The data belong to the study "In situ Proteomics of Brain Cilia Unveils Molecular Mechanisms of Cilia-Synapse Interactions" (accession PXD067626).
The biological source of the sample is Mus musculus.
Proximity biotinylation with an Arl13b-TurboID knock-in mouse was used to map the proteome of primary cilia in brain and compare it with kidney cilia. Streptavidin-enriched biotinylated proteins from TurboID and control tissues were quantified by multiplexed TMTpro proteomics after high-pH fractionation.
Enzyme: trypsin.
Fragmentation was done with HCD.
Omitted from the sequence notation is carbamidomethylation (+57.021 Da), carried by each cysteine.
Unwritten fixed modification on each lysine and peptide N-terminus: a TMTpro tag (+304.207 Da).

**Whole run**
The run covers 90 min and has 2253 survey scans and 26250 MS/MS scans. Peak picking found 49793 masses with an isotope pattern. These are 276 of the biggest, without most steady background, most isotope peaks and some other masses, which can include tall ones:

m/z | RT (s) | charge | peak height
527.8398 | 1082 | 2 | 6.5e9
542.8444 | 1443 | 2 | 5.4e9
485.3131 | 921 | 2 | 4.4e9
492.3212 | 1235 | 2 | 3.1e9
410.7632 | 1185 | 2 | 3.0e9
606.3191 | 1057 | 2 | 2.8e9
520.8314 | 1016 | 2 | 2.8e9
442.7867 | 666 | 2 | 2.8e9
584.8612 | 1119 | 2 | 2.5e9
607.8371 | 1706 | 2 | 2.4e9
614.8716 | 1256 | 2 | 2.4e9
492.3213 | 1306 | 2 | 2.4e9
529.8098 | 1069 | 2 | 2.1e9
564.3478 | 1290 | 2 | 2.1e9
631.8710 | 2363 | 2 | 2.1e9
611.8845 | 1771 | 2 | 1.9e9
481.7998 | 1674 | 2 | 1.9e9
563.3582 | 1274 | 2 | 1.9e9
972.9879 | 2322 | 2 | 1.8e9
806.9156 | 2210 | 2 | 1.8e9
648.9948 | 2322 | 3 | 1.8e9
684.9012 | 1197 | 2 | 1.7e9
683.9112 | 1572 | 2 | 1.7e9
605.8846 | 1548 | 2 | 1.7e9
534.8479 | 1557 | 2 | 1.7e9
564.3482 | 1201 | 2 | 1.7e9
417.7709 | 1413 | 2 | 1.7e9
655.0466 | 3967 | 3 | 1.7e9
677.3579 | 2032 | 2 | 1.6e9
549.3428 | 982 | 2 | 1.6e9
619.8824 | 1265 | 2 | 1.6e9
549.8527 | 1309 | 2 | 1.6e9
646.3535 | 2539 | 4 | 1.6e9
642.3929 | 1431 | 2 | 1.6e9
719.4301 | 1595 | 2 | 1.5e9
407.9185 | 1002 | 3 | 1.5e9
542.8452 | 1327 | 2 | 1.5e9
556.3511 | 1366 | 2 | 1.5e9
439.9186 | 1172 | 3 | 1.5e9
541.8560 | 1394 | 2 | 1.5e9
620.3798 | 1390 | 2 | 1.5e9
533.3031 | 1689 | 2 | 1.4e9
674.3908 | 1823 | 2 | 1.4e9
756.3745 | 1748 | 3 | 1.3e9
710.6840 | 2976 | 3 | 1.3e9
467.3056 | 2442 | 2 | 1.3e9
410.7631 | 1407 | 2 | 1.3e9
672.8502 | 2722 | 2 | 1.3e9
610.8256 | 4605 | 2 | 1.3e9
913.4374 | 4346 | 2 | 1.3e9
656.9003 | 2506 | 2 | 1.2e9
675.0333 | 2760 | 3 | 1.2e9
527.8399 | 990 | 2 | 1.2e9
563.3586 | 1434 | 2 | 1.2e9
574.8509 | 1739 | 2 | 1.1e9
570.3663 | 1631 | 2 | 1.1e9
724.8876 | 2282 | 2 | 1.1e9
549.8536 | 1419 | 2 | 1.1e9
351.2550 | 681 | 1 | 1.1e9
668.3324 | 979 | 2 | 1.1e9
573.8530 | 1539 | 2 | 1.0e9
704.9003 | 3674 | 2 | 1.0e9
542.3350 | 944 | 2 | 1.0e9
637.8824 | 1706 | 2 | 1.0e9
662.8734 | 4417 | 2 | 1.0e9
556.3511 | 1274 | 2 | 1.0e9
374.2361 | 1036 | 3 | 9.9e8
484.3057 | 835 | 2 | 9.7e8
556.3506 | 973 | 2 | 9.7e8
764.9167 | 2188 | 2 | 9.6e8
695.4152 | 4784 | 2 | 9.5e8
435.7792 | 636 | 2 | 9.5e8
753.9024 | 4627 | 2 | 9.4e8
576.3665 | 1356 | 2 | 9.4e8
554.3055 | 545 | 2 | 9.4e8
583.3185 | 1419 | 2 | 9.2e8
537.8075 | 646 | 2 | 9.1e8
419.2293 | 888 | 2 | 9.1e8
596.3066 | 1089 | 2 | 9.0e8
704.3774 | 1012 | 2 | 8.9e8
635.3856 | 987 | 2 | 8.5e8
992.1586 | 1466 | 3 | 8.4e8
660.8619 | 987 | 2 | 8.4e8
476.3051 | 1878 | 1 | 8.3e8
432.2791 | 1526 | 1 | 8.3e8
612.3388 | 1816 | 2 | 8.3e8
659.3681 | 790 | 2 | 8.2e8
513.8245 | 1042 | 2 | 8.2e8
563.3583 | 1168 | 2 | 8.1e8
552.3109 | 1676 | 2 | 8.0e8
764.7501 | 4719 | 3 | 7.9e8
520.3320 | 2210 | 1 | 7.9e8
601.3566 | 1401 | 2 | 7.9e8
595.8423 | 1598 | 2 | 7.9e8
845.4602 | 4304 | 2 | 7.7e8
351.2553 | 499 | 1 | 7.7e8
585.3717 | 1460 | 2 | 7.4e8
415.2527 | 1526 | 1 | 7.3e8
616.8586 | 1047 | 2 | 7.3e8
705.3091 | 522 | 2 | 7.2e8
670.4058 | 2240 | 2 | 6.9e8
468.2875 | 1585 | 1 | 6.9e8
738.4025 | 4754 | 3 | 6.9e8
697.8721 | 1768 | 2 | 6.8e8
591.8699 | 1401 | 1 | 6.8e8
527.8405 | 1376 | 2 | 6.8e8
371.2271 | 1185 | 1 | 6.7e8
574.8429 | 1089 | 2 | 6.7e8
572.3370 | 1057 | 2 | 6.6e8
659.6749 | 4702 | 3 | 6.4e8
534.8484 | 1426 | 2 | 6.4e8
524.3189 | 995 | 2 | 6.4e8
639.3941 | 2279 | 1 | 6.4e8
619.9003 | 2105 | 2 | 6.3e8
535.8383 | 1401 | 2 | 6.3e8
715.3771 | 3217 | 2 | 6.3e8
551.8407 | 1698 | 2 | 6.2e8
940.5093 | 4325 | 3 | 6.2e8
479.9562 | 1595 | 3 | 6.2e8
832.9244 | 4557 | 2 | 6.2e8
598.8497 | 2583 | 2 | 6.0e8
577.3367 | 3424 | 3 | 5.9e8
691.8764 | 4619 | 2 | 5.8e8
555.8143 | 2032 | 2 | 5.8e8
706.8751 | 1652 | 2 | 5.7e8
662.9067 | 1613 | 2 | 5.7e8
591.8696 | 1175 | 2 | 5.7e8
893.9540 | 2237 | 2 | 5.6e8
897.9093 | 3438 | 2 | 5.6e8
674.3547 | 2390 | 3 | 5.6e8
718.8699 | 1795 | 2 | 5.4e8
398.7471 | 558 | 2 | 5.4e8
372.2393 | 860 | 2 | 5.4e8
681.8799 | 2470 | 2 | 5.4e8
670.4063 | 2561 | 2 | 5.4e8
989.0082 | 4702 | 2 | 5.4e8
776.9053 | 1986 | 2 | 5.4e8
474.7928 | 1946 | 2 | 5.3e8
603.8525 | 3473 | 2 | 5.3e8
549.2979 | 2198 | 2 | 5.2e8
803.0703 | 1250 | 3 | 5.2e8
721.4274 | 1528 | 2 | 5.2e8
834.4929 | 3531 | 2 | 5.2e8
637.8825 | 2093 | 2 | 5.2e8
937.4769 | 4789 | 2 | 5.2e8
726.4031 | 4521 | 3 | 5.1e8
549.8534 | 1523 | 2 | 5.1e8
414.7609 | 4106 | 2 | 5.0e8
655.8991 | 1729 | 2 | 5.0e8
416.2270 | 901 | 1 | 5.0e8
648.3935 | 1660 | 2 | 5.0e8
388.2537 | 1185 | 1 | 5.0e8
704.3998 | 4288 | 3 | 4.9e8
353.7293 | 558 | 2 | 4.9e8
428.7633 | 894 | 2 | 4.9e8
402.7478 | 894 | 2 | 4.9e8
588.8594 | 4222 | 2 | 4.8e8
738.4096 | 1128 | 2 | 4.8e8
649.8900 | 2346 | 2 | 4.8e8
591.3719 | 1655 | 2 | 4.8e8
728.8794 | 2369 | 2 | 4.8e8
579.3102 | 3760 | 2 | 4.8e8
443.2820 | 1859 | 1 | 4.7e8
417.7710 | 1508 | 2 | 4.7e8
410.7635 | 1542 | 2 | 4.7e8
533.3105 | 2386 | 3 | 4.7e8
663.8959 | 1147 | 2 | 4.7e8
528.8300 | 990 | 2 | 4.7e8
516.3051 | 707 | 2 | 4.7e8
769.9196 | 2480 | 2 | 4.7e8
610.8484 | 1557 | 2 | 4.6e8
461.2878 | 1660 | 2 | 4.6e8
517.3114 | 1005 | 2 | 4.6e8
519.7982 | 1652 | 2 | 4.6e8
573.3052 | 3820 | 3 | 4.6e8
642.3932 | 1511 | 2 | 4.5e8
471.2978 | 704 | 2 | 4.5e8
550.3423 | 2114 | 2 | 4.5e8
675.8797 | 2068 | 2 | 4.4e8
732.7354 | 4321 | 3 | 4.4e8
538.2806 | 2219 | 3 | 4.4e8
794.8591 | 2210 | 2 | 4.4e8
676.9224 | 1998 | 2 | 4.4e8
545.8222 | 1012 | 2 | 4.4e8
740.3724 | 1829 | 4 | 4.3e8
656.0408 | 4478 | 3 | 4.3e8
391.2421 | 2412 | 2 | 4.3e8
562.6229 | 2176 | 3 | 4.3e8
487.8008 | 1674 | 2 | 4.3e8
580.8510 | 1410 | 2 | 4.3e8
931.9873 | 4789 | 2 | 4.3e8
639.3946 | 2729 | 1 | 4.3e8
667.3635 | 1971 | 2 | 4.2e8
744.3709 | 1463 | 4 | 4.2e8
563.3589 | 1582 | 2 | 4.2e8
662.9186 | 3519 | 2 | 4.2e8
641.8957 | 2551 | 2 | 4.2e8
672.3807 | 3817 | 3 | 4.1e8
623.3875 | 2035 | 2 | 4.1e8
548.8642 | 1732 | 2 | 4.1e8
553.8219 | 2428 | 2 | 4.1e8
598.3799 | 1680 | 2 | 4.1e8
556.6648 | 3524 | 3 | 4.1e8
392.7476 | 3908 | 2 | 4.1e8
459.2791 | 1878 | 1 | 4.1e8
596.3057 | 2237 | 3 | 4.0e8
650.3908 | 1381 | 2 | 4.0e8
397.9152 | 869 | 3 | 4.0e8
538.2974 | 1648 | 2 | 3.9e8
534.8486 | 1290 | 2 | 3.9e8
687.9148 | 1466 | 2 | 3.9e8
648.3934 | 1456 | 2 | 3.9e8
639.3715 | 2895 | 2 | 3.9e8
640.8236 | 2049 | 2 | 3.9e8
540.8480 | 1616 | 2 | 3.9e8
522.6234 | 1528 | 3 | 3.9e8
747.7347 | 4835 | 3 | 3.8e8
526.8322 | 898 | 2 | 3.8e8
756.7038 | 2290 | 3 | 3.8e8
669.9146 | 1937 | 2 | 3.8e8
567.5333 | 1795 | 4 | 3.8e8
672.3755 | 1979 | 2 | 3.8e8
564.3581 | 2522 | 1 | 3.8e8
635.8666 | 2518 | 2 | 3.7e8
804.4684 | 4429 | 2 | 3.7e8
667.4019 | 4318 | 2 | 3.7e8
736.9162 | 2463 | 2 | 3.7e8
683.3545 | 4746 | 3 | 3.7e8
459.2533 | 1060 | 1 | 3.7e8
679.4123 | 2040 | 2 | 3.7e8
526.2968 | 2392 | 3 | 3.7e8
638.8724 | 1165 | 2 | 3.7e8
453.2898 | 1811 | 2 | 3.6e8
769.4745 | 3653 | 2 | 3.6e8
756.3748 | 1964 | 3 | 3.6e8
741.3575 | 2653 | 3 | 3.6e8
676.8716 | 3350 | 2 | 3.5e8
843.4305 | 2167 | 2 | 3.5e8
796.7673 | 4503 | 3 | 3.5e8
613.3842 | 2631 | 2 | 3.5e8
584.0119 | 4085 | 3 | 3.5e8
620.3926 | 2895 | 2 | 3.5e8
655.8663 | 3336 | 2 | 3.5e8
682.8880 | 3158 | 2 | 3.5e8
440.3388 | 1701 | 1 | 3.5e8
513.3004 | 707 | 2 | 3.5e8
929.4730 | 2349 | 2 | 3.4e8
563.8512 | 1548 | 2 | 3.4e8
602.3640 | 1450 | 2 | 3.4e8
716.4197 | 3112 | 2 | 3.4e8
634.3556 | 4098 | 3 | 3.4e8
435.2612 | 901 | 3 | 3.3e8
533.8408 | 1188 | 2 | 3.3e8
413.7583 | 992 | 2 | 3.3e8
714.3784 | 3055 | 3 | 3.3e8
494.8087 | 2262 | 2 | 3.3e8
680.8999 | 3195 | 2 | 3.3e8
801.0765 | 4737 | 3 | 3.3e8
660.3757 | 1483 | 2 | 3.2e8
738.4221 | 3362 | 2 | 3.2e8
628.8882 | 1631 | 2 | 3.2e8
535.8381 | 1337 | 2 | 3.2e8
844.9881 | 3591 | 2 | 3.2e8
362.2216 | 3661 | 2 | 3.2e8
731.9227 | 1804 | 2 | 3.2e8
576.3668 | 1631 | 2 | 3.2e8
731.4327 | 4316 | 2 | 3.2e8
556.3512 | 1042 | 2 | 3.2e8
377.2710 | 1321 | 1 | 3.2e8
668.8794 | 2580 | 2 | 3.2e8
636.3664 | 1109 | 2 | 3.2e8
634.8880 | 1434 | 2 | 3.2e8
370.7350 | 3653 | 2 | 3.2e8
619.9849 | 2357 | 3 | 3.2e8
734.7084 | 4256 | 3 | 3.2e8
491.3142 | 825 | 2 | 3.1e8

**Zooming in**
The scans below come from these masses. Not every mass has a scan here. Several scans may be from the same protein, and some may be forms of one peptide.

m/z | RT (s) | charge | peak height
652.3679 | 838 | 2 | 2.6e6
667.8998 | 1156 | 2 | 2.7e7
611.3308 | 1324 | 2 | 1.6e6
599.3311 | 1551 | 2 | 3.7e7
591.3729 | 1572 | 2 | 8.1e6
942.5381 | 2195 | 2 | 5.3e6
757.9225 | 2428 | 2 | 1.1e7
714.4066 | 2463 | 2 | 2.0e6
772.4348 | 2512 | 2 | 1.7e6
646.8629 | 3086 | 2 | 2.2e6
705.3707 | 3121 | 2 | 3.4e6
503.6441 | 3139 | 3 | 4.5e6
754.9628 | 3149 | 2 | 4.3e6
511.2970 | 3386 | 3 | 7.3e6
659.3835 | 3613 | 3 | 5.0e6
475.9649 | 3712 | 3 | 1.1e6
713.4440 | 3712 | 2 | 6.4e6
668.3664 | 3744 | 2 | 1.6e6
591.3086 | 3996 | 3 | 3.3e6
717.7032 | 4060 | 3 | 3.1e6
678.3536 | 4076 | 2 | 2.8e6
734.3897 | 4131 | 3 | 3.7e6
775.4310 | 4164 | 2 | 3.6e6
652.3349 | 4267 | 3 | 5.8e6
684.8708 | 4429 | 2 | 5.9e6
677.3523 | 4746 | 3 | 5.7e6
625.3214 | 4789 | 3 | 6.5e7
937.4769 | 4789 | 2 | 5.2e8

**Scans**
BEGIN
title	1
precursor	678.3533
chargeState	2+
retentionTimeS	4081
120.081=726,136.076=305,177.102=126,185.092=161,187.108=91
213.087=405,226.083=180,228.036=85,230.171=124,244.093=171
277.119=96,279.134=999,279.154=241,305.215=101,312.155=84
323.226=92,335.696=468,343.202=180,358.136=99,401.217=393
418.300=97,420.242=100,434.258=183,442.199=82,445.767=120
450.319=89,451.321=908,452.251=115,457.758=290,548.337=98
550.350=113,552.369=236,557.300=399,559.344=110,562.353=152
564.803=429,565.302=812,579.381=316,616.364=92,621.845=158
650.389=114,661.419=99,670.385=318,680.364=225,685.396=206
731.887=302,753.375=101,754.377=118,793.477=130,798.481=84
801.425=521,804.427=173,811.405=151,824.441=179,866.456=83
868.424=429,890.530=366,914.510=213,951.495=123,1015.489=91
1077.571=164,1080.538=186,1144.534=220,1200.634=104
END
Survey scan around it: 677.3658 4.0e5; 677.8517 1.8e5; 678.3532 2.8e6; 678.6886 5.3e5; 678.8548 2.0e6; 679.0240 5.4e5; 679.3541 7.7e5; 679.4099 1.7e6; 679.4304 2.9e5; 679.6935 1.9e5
Suggested sequence: DHLMLYPY, 98%
Assigned peaks: Y immonium = 136.076, y2 = 279.134, tag ion = 305.215, b4(2+) = 401.217, b1 = 420.242, y3 = 442.199, b5(2+) = 457.758, b2 = 557.300, b3 = 670.385, b4 = 801.425, b5 = 914.510, b6 = 1077.571

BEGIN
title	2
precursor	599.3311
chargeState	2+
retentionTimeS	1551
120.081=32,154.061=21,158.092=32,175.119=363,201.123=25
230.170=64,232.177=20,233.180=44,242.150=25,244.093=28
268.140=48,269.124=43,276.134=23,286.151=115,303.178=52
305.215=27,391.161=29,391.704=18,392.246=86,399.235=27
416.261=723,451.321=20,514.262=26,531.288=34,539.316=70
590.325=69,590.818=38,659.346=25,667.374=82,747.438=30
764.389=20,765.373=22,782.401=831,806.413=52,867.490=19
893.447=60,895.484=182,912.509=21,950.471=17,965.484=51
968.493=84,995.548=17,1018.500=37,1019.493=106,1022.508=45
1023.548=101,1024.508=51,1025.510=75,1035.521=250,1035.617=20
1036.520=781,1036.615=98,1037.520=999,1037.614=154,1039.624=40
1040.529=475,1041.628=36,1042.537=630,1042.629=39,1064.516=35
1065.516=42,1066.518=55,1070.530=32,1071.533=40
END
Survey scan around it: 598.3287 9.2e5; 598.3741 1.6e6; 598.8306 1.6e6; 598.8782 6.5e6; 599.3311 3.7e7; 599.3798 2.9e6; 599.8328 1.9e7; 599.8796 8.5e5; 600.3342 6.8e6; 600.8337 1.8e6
Suggested sequence: SFQDIQR, 99%
Assigned peaks: F immonium = 120.081, y1-17 = 158.092, y1 = 175.119, y2-17 = 286.151, y2 = 303.178, tag ion = 305.215, int. FQD = 391.161, b1 = 392.246, y3-17 = 399.235, y3 = 416.261, y4-17 = 514.262, y4 = 531.288, b2 = 539.316, p-18(2+) = 590.325, p-17(2+) = 590.818, y5 = 659.346, b3 = 667.374, b4-18 = 764.389, b4-17 = 765.373, b4 = 782.401, y6 = 806.413, a5 = 867.490, b5 = 895.484, a6 = 995.548, b6 = 1023.548

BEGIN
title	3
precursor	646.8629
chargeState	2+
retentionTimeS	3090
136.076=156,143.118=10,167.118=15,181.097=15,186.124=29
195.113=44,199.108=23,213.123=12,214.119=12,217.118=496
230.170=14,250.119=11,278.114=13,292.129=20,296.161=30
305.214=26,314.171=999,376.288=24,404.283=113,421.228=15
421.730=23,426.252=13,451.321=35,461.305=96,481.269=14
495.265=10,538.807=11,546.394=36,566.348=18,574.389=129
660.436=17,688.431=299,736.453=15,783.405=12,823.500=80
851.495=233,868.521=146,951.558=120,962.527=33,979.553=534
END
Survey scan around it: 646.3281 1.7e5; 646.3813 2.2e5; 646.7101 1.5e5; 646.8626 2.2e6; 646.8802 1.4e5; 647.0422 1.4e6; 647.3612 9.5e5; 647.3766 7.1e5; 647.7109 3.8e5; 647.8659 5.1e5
Suggested sequence: VGINYQPPT, 99%
Assigned peaks: Y immonium = 136.076, int. PP-28 = 167.118, int. PP = 195.113, y2-18 = 199.108, y2 = 217.118, int. NY-28 = 250.119, int. NY = 278.114, int. YQ = 292.129, y3-18 = 296.161, tag ion = 305.214, y3 = 314.171, a1 = 376.288, b1 = 404.283, b2 = 461.305, a3 = 546.394, b3 = 574.389, a4 = 660.436, b4 = 688.431, a5 = 823.500, b5 = 851.495, a6 = 951.558, b6-17 = 962.527, b6 = 979.553

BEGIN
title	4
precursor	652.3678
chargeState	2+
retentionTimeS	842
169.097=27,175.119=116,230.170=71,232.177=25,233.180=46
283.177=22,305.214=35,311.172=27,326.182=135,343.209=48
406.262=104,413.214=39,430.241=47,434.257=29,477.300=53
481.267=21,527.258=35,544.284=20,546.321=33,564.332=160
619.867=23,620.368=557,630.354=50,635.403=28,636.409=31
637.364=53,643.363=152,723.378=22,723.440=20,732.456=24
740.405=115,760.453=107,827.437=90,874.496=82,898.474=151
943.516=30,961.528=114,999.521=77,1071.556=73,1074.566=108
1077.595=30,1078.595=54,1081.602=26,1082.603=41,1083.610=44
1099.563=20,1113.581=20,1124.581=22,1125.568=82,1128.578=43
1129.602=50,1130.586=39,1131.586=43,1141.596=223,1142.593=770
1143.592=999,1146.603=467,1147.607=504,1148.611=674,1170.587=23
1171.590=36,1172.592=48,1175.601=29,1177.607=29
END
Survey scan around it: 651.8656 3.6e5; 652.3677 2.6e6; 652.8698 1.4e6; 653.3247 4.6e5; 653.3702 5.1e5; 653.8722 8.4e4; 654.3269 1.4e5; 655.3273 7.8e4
Suggested sequence: TASPVNSPAR, 99%
Assigned peaks: y1 = 175.119, tag ion = 305.214, int. PVN = 311.172, y3-17 = 326.182, y3 = 343.209, b1 = 406.262, y4-17 = 413.214, y4 = 430.241, b2 = 477.300, y5-17 = 527.258, y5 = 544.284, b3-18 = 546.321, b3 = 564.332, y7-17 = 723.378, a5 = 732.456, y7 = 740.405, b5 = 760.453, y8 = 827.437, b6 = 874.496, y9 = 898.474, b7-18 = 943.516, b7 = 961.528

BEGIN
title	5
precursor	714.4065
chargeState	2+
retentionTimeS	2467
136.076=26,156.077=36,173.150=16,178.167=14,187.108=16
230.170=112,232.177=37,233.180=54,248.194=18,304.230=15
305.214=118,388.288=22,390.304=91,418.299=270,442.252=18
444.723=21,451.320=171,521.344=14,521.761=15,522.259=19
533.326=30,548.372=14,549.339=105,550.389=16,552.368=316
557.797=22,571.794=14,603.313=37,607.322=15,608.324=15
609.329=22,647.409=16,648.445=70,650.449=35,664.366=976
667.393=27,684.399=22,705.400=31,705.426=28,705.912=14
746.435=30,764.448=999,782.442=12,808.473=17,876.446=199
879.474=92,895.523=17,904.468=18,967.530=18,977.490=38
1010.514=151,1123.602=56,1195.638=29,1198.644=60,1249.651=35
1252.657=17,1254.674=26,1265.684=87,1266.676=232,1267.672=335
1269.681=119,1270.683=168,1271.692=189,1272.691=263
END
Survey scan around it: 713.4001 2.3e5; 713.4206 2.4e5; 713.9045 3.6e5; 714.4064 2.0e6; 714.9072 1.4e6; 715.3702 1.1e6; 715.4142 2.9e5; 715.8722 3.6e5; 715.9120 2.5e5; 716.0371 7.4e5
Suggested sequence: LMDPDTK, 99%
Assigned peaks: tag ion = 305.214, a1 = 390.304, b1 = 418.299, y1 = 451.320, a2 = 521.344, b2 = 549.339, y2 = 552.368, b3 = 664.366, y3 = 667.393, p-18(2+) = 705.400, y4-18 = 746.435, y4 = 764.448, b5 = 876.446, y5 = 879.474, b6 = 977.490, y6 = 1010.514

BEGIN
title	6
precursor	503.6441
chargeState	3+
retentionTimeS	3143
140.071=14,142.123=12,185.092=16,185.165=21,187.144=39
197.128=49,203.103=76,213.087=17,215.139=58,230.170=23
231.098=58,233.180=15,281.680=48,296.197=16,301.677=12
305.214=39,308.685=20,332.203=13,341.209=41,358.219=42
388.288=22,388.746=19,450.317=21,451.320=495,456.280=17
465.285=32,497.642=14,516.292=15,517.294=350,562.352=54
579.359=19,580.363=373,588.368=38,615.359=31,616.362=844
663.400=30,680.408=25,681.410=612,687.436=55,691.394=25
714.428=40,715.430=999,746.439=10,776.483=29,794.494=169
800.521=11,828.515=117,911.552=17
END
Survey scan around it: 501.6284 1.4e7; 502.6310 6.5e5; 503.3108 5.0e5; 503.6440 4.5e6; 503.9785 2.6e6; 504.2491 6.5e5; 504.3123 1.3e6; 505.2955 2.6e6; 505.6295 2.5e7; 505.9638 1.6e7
Suggested sequence: PDVVITEK, 99%
Assigned peaks: int. IT-28 = 187.144, int. IT-18 = 197.128, int. TE-28 = 203.103, int. TE-18 = 213.087, int. IT = 215.139, int. TE = 231.098, y2-18(2+) = 281.680, tag ion = 305.214, y3-18(2+) = 332.203, y3(2+) = 341.209, y4-18(2+) = 388.746, y1 = 451.320, p-18(3+) = 497.642, b2 = 517.294, y2-18 = 562.352, y2 = 580.363, a3 = 588.368, b3 = 616.362, y3-18 = 663.400, y3 = 681.410, a4 = 687.436, b4 = 715.430, y4-18 = 776.483, y4 = 794.494, a5 = 800.521, b5 = 828.515, b6-18 = 911.552

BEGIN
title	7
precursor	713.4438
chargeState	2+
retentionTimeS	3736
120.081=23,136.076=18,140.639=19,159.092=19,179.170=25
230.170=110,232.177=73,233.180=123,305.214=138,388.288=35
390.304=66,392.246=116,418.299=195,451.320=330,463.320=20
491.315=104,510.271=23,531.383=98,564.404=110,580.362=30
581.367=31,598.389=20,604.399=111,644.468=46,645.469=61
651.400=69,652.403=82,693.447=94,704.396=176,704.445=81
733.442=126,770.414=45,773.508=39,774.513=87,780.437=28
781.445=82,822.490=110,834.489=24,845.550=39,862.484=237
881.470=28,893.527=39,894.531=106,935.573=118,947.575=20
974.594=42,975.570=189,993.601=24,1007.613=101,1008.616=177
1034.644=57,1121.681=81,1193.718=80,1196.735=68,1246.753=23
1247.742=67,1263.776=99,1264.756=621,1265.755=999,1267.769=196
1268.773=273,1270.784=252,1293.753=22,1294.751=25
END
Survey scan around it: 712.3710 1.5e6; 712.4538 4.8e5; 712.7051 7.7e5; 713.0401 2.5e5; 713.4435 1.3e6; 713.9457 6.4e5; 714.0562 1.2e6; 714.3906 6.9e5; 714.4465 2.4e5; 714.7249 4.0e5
Suggested sequence: SVLEELK, 95%
Assigned peaks: tag ion = 305.214, b1 = 392.246, y1 = 451.320, a2 = 463.320, b2 = 491.315, y2 = 564.404, b3 = 604.399, y3 = 693.447, p-18(2+) = 704.445, b4 = 733.442, y4 = 822.490, a5 = 834.489, b5 = 862.484, y5 = 935.573, a6 = 947.575, b6 = 975.570, y6 = 1034.644

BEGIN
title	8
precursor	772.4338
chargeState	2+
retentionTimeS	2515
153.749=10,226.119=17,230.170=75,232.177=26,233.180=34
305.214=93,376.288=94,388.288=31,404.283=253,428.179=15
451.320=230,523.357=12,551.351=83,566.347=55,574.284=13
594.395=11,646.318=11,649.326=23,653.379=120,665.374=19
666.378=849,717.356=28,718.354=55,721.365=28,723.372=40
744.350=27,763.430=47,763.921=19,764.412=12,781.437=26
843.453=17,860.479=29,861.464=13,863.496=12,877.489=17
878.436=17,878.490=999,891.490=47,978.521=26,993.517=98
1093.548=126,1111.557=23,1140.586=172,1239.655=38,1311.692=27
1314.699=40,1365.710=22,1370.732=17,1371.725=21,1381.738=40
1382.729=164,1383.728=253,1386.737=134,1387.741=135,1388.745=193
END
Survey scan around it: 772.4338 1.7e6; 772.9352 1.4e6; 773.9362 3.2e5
Suggested sequence: VFDPQSDK, 99%
Assigned peaks: int. PQ = 226.119, tag ion = 305.214, a1 = 376.288, b1 = 404.283, int. DPQS = 428.179, y1 = 451.320, a2 = 523.357, b2 = 551.351, y2 = 566.347, y3 = 653.379, b3 = 666.378, b4 = 763.430, p-17(2+) = 763.921, y4-17 = 764.412, y4 = 781.437, y5-18 = 860.479, y5-17 = 861.464, a5 = 863.496, y5 = 878.490, b5 = 891.490, b6 = 978.521, y6 = 993.517, b7 = 1093.548, y7 = 1140.586

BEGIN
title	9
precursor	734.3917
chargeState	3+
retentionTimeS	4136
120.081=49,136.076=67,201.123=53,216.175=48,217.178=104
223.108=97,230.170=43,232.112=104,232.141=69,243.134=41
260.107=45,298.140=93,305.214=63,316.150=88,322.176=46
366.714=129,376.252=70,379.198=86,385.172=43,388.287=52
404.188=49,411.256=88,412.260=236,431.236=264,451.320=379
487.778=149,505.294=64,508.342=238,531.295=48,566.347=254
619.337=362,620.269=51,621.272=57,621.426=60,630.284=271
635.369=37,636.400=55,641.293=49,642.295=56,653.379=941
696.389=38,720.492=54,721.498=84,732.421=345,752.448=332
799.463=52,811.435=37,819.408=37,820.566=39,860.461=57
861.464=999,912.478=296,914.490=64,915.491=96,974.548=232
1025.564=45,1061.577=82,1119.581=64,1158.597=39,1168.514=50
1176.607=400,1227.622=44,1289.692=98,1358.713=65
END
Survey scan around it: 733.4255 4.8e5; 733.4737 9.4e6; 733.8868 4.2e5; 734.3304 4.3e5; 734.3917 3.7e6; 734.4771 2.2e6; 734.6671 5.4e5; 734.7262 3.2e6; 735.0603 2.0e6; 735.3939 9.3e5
Suggested sequence: AENLELSDLCVSDK, 99%
Assigned peaks: int. LS = 201.123, int. CV-28 = 232.112, int. LE = 243.134, int. CV = 260.107, int. LSD-18 = 298.140, tag ion = 305.214, int. LSD = 316.150, b1 = 376.252, y1 = 451.320, b2 = 505.294, y2 = 566.347, b3 = 619.337, y3-18 = 635.369, y3 = 653.379, b4 = 732.421, y4 = 752.448, b5 = 861.464, y5 = 912.478, b6 = 974.548, y6 = 1025.564, b7 = 1061.577, b8-18 = 1158.597, b8 = 1176.607, y8 = 1227.622, b9 = 1289.692

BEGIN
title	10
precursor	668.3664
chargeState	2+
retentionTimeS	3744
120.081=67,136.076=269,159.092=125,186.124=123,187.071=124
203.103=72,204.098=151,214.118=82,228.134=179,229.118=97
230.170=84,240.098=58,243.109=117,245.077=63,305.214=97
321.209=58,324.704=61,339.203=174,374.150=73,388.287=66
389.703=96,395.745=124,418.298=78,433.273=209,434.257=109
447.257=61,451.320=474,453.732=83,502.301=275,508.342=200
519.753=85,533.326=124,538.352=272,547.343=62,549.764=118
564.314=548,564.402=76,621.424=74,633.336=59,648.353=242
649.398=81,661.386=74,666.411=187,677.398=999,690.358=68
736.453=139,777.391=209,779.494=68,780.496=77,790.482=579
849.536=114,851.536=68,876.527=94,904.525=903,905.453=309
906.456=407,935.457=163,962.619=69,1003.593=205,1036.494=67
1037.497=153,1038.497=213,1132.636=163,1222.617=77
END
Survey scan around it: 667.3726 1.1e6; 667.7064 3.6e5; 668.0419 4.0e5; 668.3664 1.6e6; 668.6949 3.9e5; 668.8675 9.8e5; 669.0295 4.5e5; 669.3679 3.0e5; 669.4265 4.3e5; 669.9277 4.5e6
Suggested sequence: QMLLNVEAN, 99%
Assigned peaks: y2-17 = 187.071, y2 = 204.098, tag ion = 305.214, b1 = 433.273, b2 = 564.314, a3 = 649.398, b3 = 677.398, b4 = 790.482, a5 = 876.527, b5 = 904.525, b6 = 1003.593, b7 = 1132.636

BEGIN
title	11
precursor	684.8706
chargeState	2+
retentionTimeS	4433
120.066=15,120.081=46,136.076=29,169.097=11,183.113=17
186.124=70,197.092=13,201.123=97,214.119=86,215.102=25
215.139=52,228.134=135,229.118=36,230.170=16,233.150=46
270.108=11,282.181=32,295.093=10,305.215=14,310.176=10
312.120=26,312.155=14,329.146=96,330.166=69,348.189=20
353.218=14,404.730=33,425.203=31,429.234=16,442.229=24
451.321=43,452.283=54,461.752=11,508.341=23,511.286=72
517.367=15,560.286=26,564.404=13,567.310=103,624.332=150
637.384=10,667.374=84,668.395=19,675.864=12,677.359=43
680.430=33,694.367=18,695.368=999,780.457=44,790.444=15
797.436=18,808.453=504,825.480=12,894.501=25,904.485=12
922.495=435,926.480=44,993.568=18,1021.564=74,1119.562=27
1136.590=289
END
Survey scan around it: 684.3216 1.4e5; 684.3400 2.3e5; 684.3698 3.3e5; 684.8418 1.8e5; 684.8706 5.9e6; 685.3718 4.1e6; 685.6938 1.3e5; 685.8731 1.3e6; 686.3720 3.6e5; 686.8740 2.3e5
Suggested sequence: FDGALNVDLT, 99%
Assigned peaks: y1 = 120.066, F immonium = 120.081, int. NV-28 = 186.124, int. DL-28 = 201.123, int. NV = 214.119, int. VD = 215.102, y2-18 = 215.139, int. LN = 228.134, int. DL = 229.118, y2 = 233.150, tag ion = 305.215, int. NVD = 329.146, y3-18 = 330.166, y4-18 = 429.234, int. LNVD = 442.229, b1 = 452.283, b2 = 567.310, b3 = 624.332, a4 = 667.374, p-18(2+) = 675.864, b4-18 = 677.359, b4 = 695.368, a5 = 780.457, b5-18 = 790.444, b5 = 808.453, a6 = 894.501, b6-18 = 904.485, b6 = 922.495, a7 = 993.568, b7 = 1021.564, b8-17 = 1119.562, b8 = 1136.590

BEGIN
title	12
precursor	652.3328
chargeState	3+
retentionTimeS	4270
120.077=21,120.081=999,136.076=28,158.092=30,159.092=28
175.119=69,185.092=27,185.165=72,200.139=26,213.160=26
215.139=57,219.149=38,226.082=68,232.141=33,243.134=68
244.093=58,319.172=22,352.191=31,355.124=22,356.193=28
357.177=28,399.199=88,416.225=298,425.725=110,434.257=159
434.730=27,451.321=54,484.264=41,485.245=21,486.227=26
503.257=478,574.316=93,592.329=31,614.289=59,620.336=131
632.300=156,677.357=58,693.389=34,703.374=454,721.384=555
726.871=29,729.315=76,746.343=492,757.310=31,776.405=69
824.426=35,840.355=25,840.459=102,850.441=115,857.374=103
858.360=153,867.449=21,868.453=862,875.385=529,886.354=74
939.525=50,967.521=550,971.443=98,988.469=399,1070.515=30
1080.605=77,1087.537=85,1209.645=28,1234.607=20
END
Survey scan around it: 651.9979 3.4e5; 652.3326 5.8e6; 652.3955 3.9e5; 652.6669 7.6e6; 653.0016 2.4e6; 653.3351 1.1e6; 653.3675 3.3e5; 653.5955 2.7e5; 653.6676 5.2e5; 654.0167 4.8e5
Suggested sequence: EWTFVIENESPSGR, 99%
Assigned peaks: F immonium = 120.081, y1-17 = 158.092, W immonium = 159.092, y1 = 175.119, int. SP = 185.092, int. VI-28 = 185.165, int. VI = 213.160, int. IE-28 = 215.139, int. EN-18 = 226.082, y2 = 232.141, int. IE = 243.134, int. EN = 244.093, y3 = 319.172, int. IEN = 357.177, y4-17 = 399.199, y4 = 416.225, b1 = 434.257, y5-18 = 485.245, y5-17 = 486.227, y5 = 503.257, y6-18 = 614.289, b2 = 620.336, y6 = 632.300, a3 = 693.389, b3-18 = 703.374, b3 = 721.384, y7-17 = 729.315, y7 = 746.343, a4 = 840.459, b4-18 = 850.441, y8-18 = 857.374, y8-17 = 858.360, b4 = 868.453, y8 = 875.385, a5 = 939.525, b5 = 967.521, y9-17 = 971.443, y9 = 988.469, y10-17 = 1070.515, b6 = 1080.605, y10 = 1087.537, b7 = 1209.645, y11 = 1234.607

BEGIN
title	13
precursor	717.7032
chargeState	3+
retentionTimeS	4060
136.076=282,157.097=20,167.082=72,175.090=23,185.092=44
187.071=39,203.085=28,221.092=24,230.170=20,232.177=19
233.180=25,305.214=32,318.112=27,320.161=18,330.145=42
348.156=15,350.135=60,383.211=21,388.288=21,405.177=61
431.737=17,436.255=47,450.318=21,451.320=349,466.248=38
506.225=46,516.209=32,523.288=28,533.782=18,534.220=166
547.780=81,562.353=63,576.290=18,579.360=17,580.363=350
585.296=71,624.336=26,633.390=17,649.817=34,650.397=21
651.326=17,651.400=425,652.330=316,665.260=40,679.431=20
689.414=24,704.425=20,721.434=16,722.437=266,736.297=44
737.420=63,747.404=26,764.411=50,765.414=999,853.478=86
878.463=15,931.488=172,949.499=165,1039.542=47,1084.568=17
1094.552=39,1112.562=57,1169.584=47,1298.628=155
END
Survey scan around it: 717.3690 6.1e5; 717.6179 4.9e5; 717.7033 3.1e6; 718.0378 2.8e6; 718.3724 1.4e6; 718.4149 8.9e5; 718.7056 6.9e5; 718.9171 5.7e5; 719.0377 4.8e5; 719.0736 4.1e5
Suggested sequence: MSELPSYGEMAAEK, 99%
Assigned peaks: Y immonium = 136.076, int. PS-28 = 157.097, int. PS-18 = 167.082, int. MA-28 = 175.090, int. PS = 185.092, int. GE = 187.071, int. MA = 203.085, int. YG = 221.092, tag ion = 305.214, int. GEM = 318.112, int. PSY-18 = 330.145, int. PSY = 348.156, int. YGE = 350.135, int. PSYG = 405.177, b1 = 436.255, y1 = 451.320, b2 = 523.288, int. PSYGE = 534.220, y2-18 = 562.353, y2 = 580.363, a3 = 624.336, y3-18 = 633.390, y3 = 651.400, b3 = 652.330, int. PSYGEM = 665.260, y4-18 = 704.425, y4 = 722.437, a4 = 737.420, b4-18 = 747.404, b4 = 765.414, y5 = 853.478, b6-18 = 931.488, b6 = 949.499, y7 = 1039.542, a7 = 1084.568, b7-18 = 1094.552, b7 = 1112.562, b8 = 1169.584, b9 = 1298.628

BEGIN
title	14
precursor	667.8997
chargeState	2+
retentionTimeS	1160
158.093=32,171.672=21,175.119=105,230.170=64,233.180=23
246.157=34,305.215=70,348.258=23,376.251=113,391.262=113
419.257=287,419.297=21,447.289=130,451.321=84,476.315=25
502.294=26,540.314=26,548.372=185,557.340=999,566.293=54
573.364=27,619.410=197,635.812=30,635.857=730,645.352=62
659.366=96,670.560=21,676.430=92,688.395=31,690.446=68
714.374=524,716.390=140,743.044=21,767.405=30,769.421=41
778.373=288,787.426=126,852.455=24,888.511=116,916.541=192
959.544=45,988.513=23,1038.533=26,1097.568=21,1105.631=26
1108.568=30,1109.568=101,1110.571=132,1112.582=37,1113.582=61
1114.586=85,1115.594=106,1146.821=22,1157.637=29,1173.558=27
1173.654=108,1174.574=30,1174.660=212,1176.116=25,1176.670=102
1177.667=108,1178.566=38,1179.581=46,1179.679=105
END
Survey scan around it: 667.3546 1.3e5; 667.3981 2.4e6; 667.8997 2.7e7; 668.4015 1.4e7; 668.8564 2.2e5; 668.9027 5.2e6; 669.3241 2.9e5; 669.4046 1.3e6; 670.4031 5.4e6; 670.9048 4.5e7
Suggested sequence: AAPDGAPK, 99%
Assigned peaks: tag ion = 305.215, a1 = 348.258, b1 = 376.251, a2 = 419.297, b2 = 447.289, y1 = 451.321, y2 = 548.372, y3 = 619.410, b4 = 659.366, y4 = 676.430, a5 = 688.395, b5 = 716.390, b6-18 = 769.421, b6 = 787.426, y6 = 888.511, y7 = 959.544

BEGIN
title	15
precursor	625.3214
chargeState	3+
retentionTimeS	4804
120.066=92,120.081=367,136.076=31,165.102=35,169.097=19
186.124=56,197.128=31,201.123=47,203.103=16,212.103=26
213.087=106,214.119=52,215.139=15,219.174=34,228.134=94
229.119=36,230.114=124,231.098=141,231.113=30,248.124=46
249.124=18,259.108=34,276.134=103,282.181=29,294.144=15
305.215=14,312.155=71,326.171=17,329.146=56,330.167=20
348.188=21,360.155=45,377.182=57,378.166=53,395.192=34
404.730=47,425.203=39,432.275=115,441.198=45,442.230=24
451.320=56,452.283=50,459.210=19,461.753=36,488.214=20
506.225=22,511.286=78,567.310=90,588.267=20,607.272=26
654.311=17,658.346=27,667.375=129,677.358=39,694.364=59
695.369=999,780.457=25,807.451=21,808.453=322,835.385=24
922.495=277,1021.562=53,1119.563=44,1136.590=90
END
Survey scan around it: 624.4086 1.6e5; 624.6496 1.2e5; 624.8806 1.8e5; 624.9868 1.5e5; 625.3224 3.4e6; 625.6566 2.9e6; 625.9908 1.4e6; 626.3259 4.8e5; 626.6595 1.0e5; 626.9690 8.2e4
Against scan 11, this peptide measures about 505.22 Da heavier. Shared peaks include that scan's b1, b2, b4, b5, b6, b7, b8 and y1.
Suggested sequence: FDGALNVDLTEFQT, 99%
Assigned peaks: y1 = 120.066, F immonium = 120.081, int. NV-28 = 186.124, int. LT-18 = 197.128, int. DL-28 = 201.123, int. NV = 214.119, int. LT = 215.139, int. LN = 228.134, int. DL = 229.119, y2-18 = 230.114, y2-17 = 231.098, y2 = 248.124, int. FQ = 276.134, tag ion = 305.215, int. DLT-18 = 312.155, int. NVD = 329.146, int. DLT = 330.167, y3-18 = 377.182, y3-17 = 378.166, y3 = 395.192, int. LNVD = 442.230, b1 = 452.283, int. DLTE = 459.210, y4-18 = 506.225, b2 = 567.310, y5-18 = 607.272, a4 = 667.375, b4-18 = 677.358, b4 = 695.369, a5 = 780.457, b5 = 808.453, y7-18 = 835.385, b6 = 922.495, b7 = 1021.562, b8-17 = 1119.563, b8 = 1136.590

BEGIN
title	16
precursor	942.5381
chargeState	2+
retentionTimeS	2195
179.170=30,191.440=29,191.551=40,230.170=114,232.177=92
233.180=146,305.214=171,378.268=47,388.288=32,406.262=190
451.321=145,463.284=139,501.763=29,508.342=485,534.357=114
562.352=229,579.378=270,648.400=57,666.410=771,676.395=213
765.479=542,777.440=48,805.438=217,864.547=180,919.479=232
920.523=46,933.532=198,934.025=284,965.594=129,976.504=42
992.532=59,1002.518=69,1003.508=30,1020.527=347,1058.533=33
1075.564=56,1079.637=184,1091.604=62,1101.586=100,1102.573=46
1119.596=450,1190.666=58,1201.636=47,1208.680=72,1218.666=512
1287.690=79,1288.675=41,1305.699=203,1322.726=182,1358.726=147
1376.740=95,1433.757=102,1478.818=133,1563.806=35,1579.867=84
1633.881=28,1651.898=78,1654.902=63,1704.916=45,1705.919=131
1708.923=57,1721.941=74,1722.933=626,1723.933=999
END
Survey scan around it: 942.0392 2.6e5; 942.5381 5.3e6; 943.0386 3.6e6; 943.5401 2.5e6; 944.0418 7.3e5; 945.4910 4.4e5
Suggested sequence: TGVNENTVVSAGK, 99%
Assigned peaks: tag ion = 305.214, a1 = 378.268, b1 = 406.262, y1 = 451.321, b2 = 463.284, y2 = 508.342, a3 = 534.357, b3 = 562.352, y3 = 579.378, y4-18 = 648.400, y4 = 666.410, b4 = 676.395, y5 = 765.479, a5 = 777.440, b5 = 805.438, y6 = 864.547, b6 = 919.479, p-18(2+) = 933.532, p-17(2+) = 934.025, y7 = 965.594, a7 = 992.532, b7-18 = 1002.518, b7-17 = 1003.508, b7 = 1020.527, y8 = 1079.637, a8 = 1091.604, b8-18 = 1101.586, b8-17 = 1102.573, b8 = 1119.596, y9-18 = 1190.666, b9-17 = 1201.636, y9 = 1208.680, b9 = 1218.666, b10-18 = 1287.690, b10-17 = 1288.675, b10 = 1305.699, y10 = 1322.726, b11-18 = 1358.726, b11 = 1376.740, b12 = 1433.757, y12 = 1478.818

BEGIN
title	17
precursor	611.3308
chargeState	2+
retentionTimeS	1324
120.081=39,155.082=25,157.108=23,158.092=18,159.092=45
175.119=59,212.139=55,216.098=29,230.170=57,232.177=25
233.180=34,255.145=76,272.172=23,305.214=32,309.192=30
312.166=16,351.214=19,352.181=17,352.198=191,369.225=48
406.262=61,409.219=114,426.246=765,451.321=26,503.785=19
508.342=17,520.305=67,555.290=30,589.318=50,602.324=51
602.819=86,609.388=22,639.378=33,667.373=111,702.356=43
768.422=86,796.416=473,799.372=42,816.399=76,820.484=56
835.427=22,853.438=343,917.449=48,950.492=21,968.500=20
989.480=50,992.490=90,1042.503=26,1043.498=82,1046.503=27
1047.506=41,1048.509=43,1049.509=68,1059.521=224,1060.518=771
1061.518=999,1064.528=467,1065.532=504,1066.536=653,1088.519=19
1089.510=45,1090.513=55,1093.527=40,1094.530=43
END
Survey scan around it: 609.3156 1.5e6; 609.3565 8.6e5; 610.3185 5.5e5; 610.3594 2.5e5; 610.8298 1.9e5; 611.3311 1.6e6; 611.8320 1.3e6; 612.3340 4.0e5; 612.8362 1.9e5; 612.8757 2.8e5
Suggested sequence: TNFEGPPR, 99%
Assigned peaks: F immonium = 120.081, y1-18 = 157.108, y1-17 = 158.092, y1 = 175.119, y2-17 = 255.145, y2 = 272.172, tag ion = 305.214, y3-18 = 351.214, y3-17 = 352.198, y3 = 369.225, b1 = 406.262, y4-17 = 409.219, y4 = 426.246, b2 = 520.305, y5 = 555.290, p-18(2+) = 602.324, p-17(2+) = 602.819, a3 = 639.378, b3 = 667.373, y6 = 702.356, a4 = 768.422, b4 = 796.416, y7-17 = 799.372, y7 = 816.399, b5-18 = 835.427, b5 = 853.438, b6 = 950.492

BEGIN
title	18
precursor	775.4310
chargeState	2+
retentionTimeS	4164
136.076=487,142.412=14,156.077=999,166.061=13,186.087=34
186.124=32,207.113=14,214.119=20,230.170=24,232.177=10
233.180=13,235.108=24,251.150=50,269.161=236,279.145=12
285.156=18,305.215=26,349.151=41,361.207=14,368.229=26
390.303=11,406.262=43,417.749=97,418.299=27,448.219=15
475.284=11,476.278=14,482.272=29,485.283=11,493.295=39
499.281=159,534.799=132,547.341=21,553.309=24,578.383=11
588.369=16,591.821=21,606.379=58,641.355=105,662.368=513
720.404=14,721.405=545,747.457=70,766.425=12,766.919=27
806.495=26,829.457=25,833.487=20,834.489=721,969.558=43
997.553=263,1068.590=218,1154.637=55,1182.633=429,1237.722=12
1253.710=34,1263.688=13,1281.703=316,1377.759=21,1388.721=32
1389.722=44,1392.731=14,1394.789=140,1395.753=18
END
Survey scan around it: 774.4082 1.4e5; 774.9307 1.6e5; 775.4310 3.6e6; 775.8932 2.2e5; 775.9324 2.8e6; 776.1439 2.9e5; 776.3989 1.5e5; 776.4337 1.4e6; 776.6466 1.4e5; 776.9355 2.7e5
Suggested sequence: TSLDLYANVIH, 99%
Assigned peaks: Y immonium = 136.076, y1 = 156.077, int. AN = 186.087, int. NV-28 = 186.124, int. YA-28 = 207.113, int. NV = 214.119, int. YA = 235.108, y2-18 = 251.150, y2 = 269.161, int. ANV = 285.156, tag ion = 305.215, int. YAN = 349.151, y3 = 368.229, b1 = 406.262, int. YANV = 448.219, b2-18 = 475.284, y4 = 482.272, b2 = 493.295, y5 = 553.309, a3 = 578.383, b3-18 = 588.369, b3 = 606.379, b4 = 721.405, p-18(2+) = 766.425, p-17(2+) = 766.919, a5 = 806.495, y7 = 829.457, b5 = 834.489, a6 = 969.558, b6 = 997.553, b7 = 1068.590, a8 = 1154.637, b8 = 1182.633, a9 = 1253.710, b9-18 = 1263.688, b9 = 1281.703, b10-17 = 1377.759, b10 = 1394.789

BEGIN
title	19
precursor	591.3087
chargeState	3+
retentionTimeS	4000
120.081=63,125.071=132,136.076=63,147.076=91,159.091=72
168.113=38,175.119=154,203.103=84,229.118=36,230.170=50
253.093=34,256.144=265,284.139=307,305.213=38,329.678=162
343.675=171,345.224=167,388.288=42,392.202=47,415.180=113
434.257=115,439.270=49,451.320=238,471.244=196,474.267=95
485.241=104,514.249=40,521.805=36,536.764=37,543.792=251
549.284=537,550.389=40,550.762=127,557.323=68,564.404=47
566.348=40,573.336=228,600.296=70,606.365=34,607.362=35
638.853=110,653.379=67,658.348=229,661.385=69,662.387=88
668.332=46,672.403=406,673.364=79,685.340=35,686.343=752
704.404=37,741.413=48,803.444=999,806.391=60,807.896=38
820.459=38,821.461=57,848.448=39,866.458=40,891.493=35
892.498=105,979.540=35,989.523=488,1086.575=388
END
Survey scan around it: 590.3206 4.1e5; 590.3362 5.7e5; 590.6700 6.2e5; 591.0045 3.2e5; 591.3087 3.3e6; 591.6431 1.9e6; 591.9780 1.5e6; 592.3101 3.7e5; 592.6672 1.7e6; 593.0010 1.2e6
Suggested sequence: EDHPWMVVEGIR, 99%
Assigned peaks: W immonium = 159.091, y1 = 175.119, int. VE = 229.118, int. DH = 253.093, int. PW-28 = 256.144, int. PW = 284.139, tag ion = 305.213, b3(2+) = 343.675, y3 = 345.224, b4(2+) = 392.202, int. PWM = 415.180, b1 = 434.257, y4 = 474.267, b5(2+) = 485.241, int. PWMV = 514.249, y9(2+) = 543.792, b2 = 549.284, b6(2+) = 550.762, y5 = 573.336, b7(2+) = 600.296, a3 = 658.348, b3-18 = 668.332, y6 = 672.403, b3 = 686.343, y7 = 803.444, y8 = 989.523, y9 = 1086.575

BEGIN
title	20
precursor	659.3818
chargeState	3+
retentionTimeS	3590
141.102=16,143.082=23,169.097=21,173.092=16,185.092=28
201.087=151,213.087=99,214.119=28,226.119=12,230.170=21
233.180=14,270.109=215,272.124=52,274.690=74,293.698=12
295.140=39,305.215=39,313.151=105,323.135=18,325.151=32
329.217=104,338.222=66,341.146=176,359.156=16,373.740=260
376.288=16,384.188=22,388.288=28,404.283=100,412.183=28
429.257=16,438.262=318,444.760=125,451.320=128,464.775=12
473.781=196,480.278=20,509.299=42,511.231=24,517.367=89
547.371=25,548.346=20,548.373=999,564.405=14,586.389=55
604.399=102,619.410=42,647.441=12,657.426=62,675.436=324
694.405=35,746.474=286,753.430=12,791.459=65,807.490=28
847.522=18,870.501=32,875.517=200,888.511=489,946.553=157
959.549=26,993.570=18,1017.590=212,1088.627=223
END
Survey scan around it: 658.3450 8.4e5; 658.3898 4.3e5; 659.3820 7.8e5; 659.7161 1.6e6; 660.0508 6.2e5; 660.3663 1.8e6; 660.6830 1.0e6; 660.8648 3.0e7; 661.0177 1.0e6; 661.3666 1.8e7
Relative to scan 14, the neutral mass is about 641.34 Da heavier. The peaks in common include that scan's y1, y2, y3, y6 and y7. Moved by the same mass: scan 14's b1 to 1017.590 (b8 here), b2 to 1088.627 (b9 here).
Suggested sequence: VLSAAEAAAPDGAPK, 99%
Assigned peaks: int. AP-28 = 141.102, int. AA = 143.082, int. AP = 169.097, int. AE-28 = 173.092, int. PD-28 = 185.092, int. AE = 201.087, int. PD = 213.087, int. AAA = 214.119, int. GAP = 226.119, int. PDG = 270.109, int. AAE = 272.124, y2(2+) = 274.690, tag ion = 305.215, int. APDG = 341.146, int. SAAE = 359.156, a1 = 376.288, b1 = 404.283, y6(2+) = 444.760, y1 = 451.320, y7(2+) = 480.278, b2 = 517.367, y2 = 548.373, b3-18 = 586.389, b3 = 604.399, y3 = 619.410, a4 = 647.441, b4-18 = 657.426, b4 = 675.436, b5 = 746.474, y5 = 791.459, a6 = 847.522, y6-18 = 870.501, b6 = 875.517, y6 = 888.511, b7 = 946.553, y7 = 959.549, b8 = 1017.590, b9 = 1088.627

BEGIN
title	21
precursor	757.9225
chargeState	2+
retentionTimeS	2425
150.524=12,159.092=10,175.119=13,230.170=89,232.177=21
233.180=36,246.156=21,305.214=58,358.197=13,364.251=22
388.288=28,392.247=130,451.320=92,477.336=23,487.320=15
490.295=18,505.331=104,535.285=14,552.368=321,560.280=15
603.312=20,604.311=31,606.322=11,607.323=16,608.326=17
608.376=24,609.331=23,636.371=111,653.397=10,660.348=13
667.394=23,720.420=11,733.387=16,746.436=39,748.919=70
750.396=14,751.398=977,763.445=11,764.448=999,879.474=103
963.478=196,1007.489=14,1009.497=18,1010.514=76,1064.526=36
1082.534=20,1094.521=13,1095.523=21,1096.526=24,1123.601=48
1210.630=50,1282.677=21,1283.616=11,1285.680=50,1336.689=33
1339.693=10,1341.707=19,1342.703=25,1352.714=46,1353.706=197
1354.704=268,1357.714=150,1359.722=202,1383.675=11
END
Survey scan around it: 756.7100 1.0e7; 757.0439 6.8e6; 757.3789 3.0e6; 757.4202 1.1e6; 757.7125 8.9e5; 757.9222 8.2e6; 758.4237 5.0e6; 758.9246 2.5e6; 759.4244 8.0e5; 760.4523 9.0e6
Against scan 5, the neutral mass is about 87.03 Da heavier. Recurring here: that scan's y1, y2, y3, y4, y5 and y6. Moved by the same mass: scan 5's b1 to 505.331 (b2 here), b2 to 636.371 (b3 here), b3 to 751.398 (b4 here), b5 to 963.478 (b6 here), b6 to 1064.526 (b7 here).
Suggested sequence: SLMDPDTK, 99%
Assigned peaks: tag ion = 305.214, a1 = 364.251, b1 = 392.247, y1 = 451.320, a2 = 477.336, b2-18 = 487.320, b2 = 505.331, y2 = 552.368, a3 = 608.376, b3 = 636.371, y3 = 667.394, b4-18 = 733.387, y4-18 = 746.436, p-18(2+) = 748.919, b4 = 751.398, y4 = 764.448, y5 = 879.474, b6 = 963.478, y6 = 1010.514, b7 = 1064.526, y7 = 1123.601

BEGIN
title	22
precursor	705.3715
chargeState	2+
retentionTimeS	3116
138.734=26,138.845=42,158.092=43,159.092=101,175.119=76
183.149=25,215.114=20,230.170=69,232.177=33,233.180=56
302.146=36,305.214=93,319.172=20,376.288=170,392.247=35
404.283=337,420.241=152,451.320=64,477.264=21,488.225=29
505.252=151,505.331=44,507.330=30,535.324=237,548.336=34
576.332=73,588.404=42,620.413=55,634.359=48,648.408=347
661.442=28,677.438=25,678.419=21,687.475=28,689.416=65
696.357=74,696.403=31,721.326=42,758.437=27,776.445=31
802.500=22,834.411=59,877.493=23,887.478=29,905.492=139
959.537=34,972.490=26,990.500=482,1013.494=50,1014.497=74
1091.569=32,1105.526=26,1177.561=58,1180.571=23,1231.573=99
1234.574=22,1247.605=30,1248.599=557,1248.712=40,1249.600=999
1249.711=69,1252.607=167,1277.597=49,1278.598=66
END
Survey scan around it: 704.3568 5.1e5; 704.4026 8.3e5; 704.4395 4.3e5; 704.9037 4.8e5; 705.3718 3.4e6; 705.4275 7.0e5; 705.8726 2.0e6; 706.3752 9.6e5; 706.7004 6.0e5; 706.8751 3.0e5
Suggested sequence: DGVLSEWSGR, 99%
Assigned peaks: y1-17 = 158.092, W immonium = 159.092, y1 = 175.119, y2-17 = 215.114, y3-17 = 302.146, tag ion = 305.214, y3 = 319.172, a1 = 392.247, b1 = 420.241, b2 = 477.264, y4-17 = 488.225, y4 = 505.252, a3 = 548.336, b3 = 576.332, b4 = 689.416, y6 = 721.326, b5-18 = 758.437, b5 = 776.445, y7 = 834.411, a6 = 877.493, b6-18 = 887.478, b6 = 905.492, y9-18 = 972.490, y9 = 990.500, b7 = 1091.569

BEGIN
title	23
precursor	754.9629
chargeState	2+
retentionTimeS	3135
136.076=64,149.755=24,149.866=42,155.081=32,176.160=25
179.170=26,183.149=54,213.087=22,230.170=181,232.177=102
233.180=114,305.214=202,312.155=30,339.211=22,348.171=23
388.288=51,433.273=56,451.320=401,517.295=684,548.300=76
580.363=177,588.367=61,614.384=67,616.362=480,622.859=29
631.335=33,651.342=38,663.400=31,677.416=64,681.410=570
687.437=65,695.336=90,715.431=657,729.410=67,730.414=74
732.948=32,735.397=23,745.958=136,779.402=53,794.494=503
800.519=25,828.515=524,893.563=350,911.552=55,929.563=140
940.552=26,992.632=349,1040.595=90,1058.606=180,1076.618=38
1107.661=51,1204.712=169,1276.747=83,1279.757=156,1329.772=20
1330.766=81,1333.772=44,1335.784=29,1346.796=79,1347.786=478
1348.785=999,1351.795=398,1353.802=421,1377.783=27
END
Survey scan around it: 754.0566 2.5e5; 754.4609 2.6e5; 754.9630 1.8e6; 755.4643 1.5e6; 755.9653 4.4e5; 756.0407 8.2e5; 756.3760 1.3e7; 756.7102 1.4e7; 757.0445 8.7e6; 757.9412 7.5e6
Same neutral mass as scan 6, in a different charge state and at about the same time. The peaks in common include that scan's b2, b3, b4, b5, y1, y2, y3 and y4.
Suggested sequence: PDVVITEK, 99%
Assigned peaks: tag ion = 305.214, y1 = 451.320, b2 = 517.295, y2 = 580.363, a3 = 588.367, b3 = 616.362, y3-18 = 663.400, y3 = 681.410, a4 = 687.437, b4 = 715.431, p-18(2+) = 745.958, y4 = 794.494, a5 = 800.519, b5 = 828.515, y5 = 893.563, b6-18 = 911.552, b6 = 929.563, y6 = 992.632, b7-18 = 1040.595, b7 = 1058.606, y7 = 1107.661

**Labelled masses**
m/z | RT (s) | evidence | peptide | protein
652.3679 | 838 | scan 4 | TASPVNSPAR | Fsd1
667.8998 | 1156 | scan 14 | AAPDGAPK | Naa30
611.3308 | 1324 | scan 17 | TNFEGPPR | Fsd1
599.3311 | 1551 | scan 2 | SFQDIQR | Lgi1
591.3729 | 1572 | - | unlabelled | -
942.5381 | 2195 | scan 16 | TGVNENTVVSAGK | Ehbp1
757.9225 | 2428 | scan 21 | SLMDPDTK | Arpc3
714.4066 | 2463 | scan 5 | LMDPDTK | Arpc3
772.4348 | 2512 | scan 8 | VFDPQSDK | Arpc3
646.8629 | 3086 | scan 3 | VGINYQPPT | Tuba1a (or a close relative)
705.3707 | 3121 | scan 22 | DGVLSEWSGR | Fam91a1
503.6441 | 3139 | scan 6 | PDVVITEK | Cct3
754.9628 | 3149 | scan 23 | PDVVITEK | Cct3
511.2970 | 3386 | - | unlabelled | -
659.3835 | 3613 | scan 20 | VLSAAEAAAPDGAPK | Naa30
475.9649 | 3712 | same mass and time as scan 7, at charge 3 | SVLEELK | Fsd1 (or a close relative)
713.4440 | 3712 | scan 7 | SVLEELK | Fsd1 (or a close relative)
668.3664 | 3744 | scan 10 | QMLLNVEAN | Fsd1
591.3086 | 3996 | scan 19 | EDHPWMVVEGIR | Fsd1
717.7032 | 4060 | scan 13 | MSELPSYGEMAAEK | Ehbp1
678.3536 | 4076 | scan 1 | DHLMLYPY | Fam91a1
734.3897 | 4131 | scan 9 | AENLELSDLCVSDK | Ehbp1
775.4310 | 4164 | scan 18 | TSLDLYANVIH | Idh3g
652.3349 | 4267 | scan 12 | EWTFVIENESPSGR | Ehbp1
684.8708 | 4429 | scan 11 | FDGALNVDLT | Tuba1a (or a close relative)
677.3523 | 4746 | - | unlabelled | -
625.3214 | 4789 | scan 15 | FDGALNVDLTEFQT | Tuba1a (or a close relative)
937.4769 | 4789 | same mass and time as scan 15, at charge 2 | FDGALNVDLTEFQT | Tuba1a (or a close relative)

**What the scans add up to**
- Scans 1 and 22: 2 peptides of Protein FAM91A1 (Fam91a1, Q3UVG3). These scans cover residues 73-80 and 816-825 of its 837 residues.
- Scans 3, 11 and 15: 3 peptides of Tubulin alpha-1A chain (Tuba1a, P68369). These scans cover residues 244-257 and 353-361 of its 451 residues. Each could also come from a close relative.
- Scans 4, 7, 10, 17 and 19: 5 peptides of Fibronectin type III and SPRY domain-containing protein 1 (Fsd1, Q7TPM6). These scans cover residues 31-39, 56-62, 205-212, 215-226 and 311-320 of its 496 residues. 1 of the peptides could also come from a close relative.
- Scans 5, 8 and 21: 3 peptides of Actin-related protein 2/3 complex subunit 3 (Arpc3, Q9JM76). These scans cover residues 7-14 and 148-155 of its 178 residues.
- Scans 9, 12, 13 and 16: 4 peptides of EH domain-binding protein 1 (Ehbp1, Q69ZW3). These scans cover residues 97-110, 421-433, 701-714 and 885-898 of its 1231 residues.
- Scans 14 and 20: 2 peptides of N-alpha-acetyltransferase 30 (Naa30, B7ZWG0). These scans cover residues 105-119 of its 364 residues.